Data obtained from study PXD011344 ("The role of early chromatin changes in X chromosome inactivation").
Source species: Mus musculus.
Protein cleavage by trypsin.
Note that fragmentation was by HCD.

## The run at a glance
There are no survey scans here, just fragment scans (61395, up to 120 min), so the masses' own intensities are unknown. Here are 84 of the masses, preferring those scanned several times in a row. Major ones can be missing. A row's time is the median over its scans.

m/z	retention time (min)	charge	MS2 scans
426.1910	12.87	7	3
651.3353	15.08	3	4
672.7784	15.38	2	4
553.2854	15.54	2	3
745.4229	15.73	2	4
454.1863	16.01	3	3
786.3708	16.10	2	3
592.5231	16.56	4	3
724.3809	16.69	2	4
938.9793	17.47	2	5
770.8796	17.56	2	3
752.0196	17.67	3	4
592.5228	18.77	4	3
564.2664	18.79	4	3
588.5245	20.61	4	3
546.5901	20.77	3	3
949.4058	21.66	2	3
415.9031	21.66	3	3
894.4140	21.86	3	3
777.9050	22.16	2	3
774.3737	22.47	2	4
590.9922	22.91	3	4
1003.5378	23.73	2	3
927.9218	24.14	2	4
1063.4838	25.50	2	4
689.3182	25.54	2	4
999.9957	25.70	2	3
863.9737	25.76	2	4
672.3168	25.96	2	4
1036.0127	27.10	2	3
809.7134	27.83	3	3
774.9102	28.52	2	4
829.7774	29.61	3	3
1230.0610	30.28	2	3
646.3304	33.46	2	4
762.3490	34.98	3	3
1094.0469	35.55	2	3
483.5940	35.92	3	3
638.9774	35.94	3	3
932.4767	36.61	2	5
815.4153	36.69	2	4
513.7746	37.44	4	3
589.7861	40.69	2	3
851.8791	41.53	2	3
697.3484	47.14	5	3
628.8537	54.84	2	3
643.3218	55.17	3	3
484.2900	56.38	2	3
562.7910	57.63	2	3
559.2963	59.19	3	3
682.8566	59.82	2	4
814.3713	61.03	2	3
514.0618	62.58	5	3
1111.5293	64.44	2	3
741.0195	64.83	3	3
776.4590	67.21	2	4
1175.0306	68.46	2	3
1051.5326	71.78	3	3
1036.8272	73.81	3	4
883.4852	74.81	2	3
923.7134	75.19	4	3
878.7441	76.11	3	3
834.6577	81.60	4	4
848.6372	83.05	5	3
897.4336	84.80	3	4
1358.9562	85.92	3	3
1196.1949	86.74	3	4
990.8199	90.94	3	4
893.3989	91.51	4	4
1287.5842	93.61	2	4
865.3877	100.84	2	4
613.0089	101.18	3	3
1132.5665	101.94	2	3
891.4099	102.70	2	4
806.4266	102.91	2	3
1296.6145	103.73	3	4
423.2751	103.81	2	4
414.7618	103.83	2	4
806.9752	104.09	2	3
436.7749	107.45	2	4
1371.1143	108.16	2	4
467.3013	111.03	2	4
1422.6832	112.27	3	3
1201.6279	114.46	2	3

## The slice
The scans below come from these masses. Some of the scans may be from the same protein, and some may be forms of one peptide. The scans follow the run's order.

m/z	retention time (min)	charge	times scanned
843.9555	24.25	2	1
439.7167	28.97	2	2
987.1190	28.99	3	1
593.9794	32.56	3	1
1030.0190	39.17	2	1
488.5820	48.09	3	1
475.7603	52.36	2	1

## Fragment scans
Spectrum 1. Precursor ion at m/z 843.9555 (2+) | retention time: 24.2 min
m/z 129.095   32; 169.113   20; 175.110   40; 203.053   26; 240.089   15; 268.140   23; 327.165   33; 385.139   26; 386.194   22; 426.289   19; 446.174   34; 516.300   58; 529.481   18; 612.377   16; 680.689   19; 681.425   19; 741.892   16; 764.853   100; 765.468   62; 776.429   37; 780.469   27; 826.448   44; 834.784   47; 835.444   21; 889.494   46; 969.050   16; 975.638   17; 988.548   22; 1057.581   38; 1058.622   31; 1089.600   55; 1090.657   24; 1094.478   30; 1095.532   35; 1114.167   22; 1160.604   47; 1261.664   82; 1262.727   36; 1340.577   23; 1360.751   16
Peak identities: 327.17 is b_4 | 835.44 is prec-NH3^2 | 889.49 is y_7 | 988.55 is y_8 | 1089.60 is y_9 | 1160.60 is y_10 | 1261.66 is y_11 | 1360.75 is y_12
Leading candidate: ASPAVTATVLSQEKER (prob. 90%)
Protein: Nuclear receptor co-repressor 2 (Ncor2, D3Z2J5)

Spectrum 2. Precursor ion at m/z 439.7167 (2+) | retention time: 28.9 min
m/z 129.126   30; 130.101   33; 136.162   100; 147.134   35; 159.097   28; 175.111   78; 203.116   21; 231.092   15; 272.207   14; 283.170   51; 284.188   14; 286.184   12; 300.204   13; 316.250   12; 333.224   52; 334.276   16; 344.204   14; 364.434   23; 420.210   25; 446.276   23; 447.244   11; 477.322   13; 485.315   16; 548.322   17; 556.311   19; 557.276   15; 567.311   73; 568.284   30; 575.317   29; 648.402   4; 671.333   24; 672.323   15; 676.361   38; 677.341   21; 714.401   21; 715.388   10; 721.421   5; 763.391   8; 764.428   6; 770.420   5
Peak identities: 446.28 is y_3 | 575.32 is y_4 | 676.36 is y_5 | 763.39 is y_6
Leading candidate: DSTEIWK (prob. 90%)
Protein: 18S rRNA aminocarboxypropyltransferase (Tsr3, Q5HZH2)

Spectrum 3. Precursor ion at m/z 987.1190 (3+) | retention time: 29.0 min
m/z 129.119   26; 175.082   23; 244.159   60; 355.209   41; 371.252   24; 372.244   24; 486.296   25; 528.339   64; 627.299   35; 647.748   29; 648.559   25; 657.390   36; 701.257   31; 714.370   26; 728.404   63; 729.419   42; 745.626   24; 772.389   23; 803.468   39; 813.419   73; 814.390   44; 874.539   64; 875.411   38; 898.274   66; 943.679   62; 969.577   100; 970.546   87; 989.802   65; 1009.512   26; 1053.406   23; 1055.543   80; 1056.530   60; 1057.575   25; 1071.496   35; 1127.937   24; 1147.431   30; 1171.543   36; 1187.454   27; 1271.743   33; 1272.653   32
Peak identities: 244.16 is y_2 | 355.21 is y_3-NH3 | 627.30 is b_5 | 657.39 is y_6 | 714.37 is b_6 | 728.40 is y_7 | 729.42 is y_7+i | 813.42 is b_7 | 814.39 is y_16-H2O^2 | 1055.54 is y_10 | 1056.53 is y_10+i | 1071.50 is b_9
Leading candidate: RVDQQSVEEDQSTGETDPDDASVVQPK (prob. 90%)
Protein: Zinc finger protein 654 (Znf654, Q9DAU9)

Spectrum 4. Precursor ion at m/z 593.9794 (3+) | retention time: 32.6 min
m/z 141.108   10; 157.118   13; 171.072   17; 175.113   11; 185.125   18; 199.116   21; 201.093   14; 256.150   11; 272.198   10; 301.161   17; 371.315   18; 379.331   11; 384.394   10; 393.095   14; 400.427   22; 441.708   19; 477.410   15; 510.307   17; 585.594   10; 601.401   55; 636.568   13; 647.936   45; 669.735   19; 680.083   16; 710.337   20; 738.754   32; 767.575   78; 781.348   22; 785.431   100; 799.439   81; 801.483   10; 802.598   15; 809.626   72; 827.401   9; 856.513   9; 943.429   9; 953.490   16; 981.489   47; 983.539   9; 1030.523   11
Peak identities: 175.11 is y_1 | 301.16 is y_5^2 | 441.71 is b_8^2 | 710.34 is y_13-NH3^2 | 799.44 is y_7 | 953.49 is a_9 | 981.49 is b_9
Leading candidate: VEDSRTPPVPTPSEIR (prob. 90%)
Protein: Nucleolar protein 1 (Nop2, E9QN31)

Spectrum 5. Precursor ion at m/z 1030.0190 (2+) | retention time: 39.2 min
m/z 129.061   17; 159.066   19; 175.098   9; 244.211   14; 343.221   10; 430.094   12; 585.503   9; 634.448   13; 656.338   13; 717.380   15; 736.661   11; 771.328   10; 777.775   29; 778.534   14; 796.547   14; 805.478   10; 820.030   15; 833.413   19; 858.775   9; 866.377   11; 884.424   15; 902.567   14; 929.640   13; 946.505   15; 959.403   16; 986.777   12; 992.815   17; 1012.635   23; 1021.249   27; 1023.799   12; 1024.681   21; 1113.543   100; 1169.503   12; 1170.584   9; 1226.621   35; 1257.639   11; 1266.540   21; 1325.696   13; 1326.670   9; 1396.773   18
Peak identities: 656.34 is y_6 | 833.41 is b_8 | 946.51 is b_9 | 1113.54 is y_10 | 1226.62 is y_11 | 1325.70 is y_12
Leading candidate: VGTNYQAVIPECKPESPAR (prob. 90%)
Protein: REST corepressor 2 (Rcor2, Q8C796)

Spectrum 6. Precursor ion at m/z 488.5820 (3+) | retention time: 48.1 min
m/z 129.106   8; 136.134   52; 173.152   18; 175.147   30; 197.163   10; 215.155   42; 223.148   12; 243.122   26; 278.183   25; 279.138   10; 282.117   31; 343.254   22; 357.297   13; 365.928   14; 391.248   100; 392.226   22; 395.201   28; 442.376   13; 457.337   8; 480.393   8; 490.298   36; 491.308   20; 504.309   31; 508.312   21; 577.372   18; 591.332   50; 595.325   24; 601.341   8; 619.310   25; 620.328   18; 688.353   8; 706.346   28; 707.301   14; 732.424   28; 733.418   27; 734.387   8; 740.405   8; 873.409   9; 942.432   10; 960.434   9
Peak identities: 282.12 is b_3 | 395.20 is b_4 | 504.31 is y_4 | 591.33 is y_5 | 595.33 is b_6 | 688.35 is y_6-H2O | 706.35 is y_6 | 873.41 is b_8 | 942.43 is b_9-H2O | 960.43 is b_9
Leading candidate: SGHILSYDSLICR (prob. 99%)
Protein: a variant or close relative of Nuclear receptor corepressor 1 (Ncor1, Q60974)

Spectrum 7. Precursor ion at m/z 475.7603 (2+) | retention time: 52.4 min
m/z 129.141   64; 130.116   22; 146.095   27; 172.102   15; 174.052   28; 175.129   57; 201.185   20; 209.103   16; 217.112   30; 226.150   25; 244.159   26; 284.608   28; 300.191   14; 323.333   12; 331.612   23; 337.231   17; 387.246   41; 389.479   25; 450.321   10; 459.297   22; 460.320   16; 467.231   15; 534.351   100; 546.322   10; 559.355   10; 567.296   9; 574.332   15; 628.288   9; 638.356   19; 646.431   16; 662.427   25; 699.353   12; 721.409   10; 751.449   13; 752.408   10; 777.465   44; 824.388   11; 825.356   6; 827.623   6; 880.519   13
Peak identities: 174.05 is b_1 | 467.23 is prec-NH3^2 | 534.35 is y_4 | 662.43 is y_5 | 777.47 is y_6
Leading candidate: (ac)-MDKFVIR (prob. 98%)
Protein: Transcription elongation factor A N-terminal and central domain-containing protein 2 (Tceanc2, Q8R2M0)

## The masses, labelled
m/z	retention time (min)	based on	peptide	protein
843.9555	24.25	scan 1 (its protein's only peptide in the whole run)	ASPAVTATVLSQEKER	Ncor2 (rests on one peptide)
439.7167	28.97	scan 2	DSTEIWK	Tsr3
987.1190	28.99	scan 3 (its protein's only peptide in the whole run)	RVDQQSVEEDQSTGETDPDDASVVQPK	Znf654 (rests on one peptide)
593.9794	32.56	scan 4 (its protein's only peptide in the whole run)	VEDSRTPPVPTPSEIR	Nop2 (rests on one peptide)
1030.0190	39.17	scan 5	VGTNYQAVIPECKPESPAR	Rcor2
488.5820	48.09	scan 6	SGHILSYDSLICR	a variant or close relative of Ncor1
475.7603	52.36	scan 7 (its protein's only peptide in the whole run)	(ac)-MDKFVIR	Tceanc2 (rests on one peptide)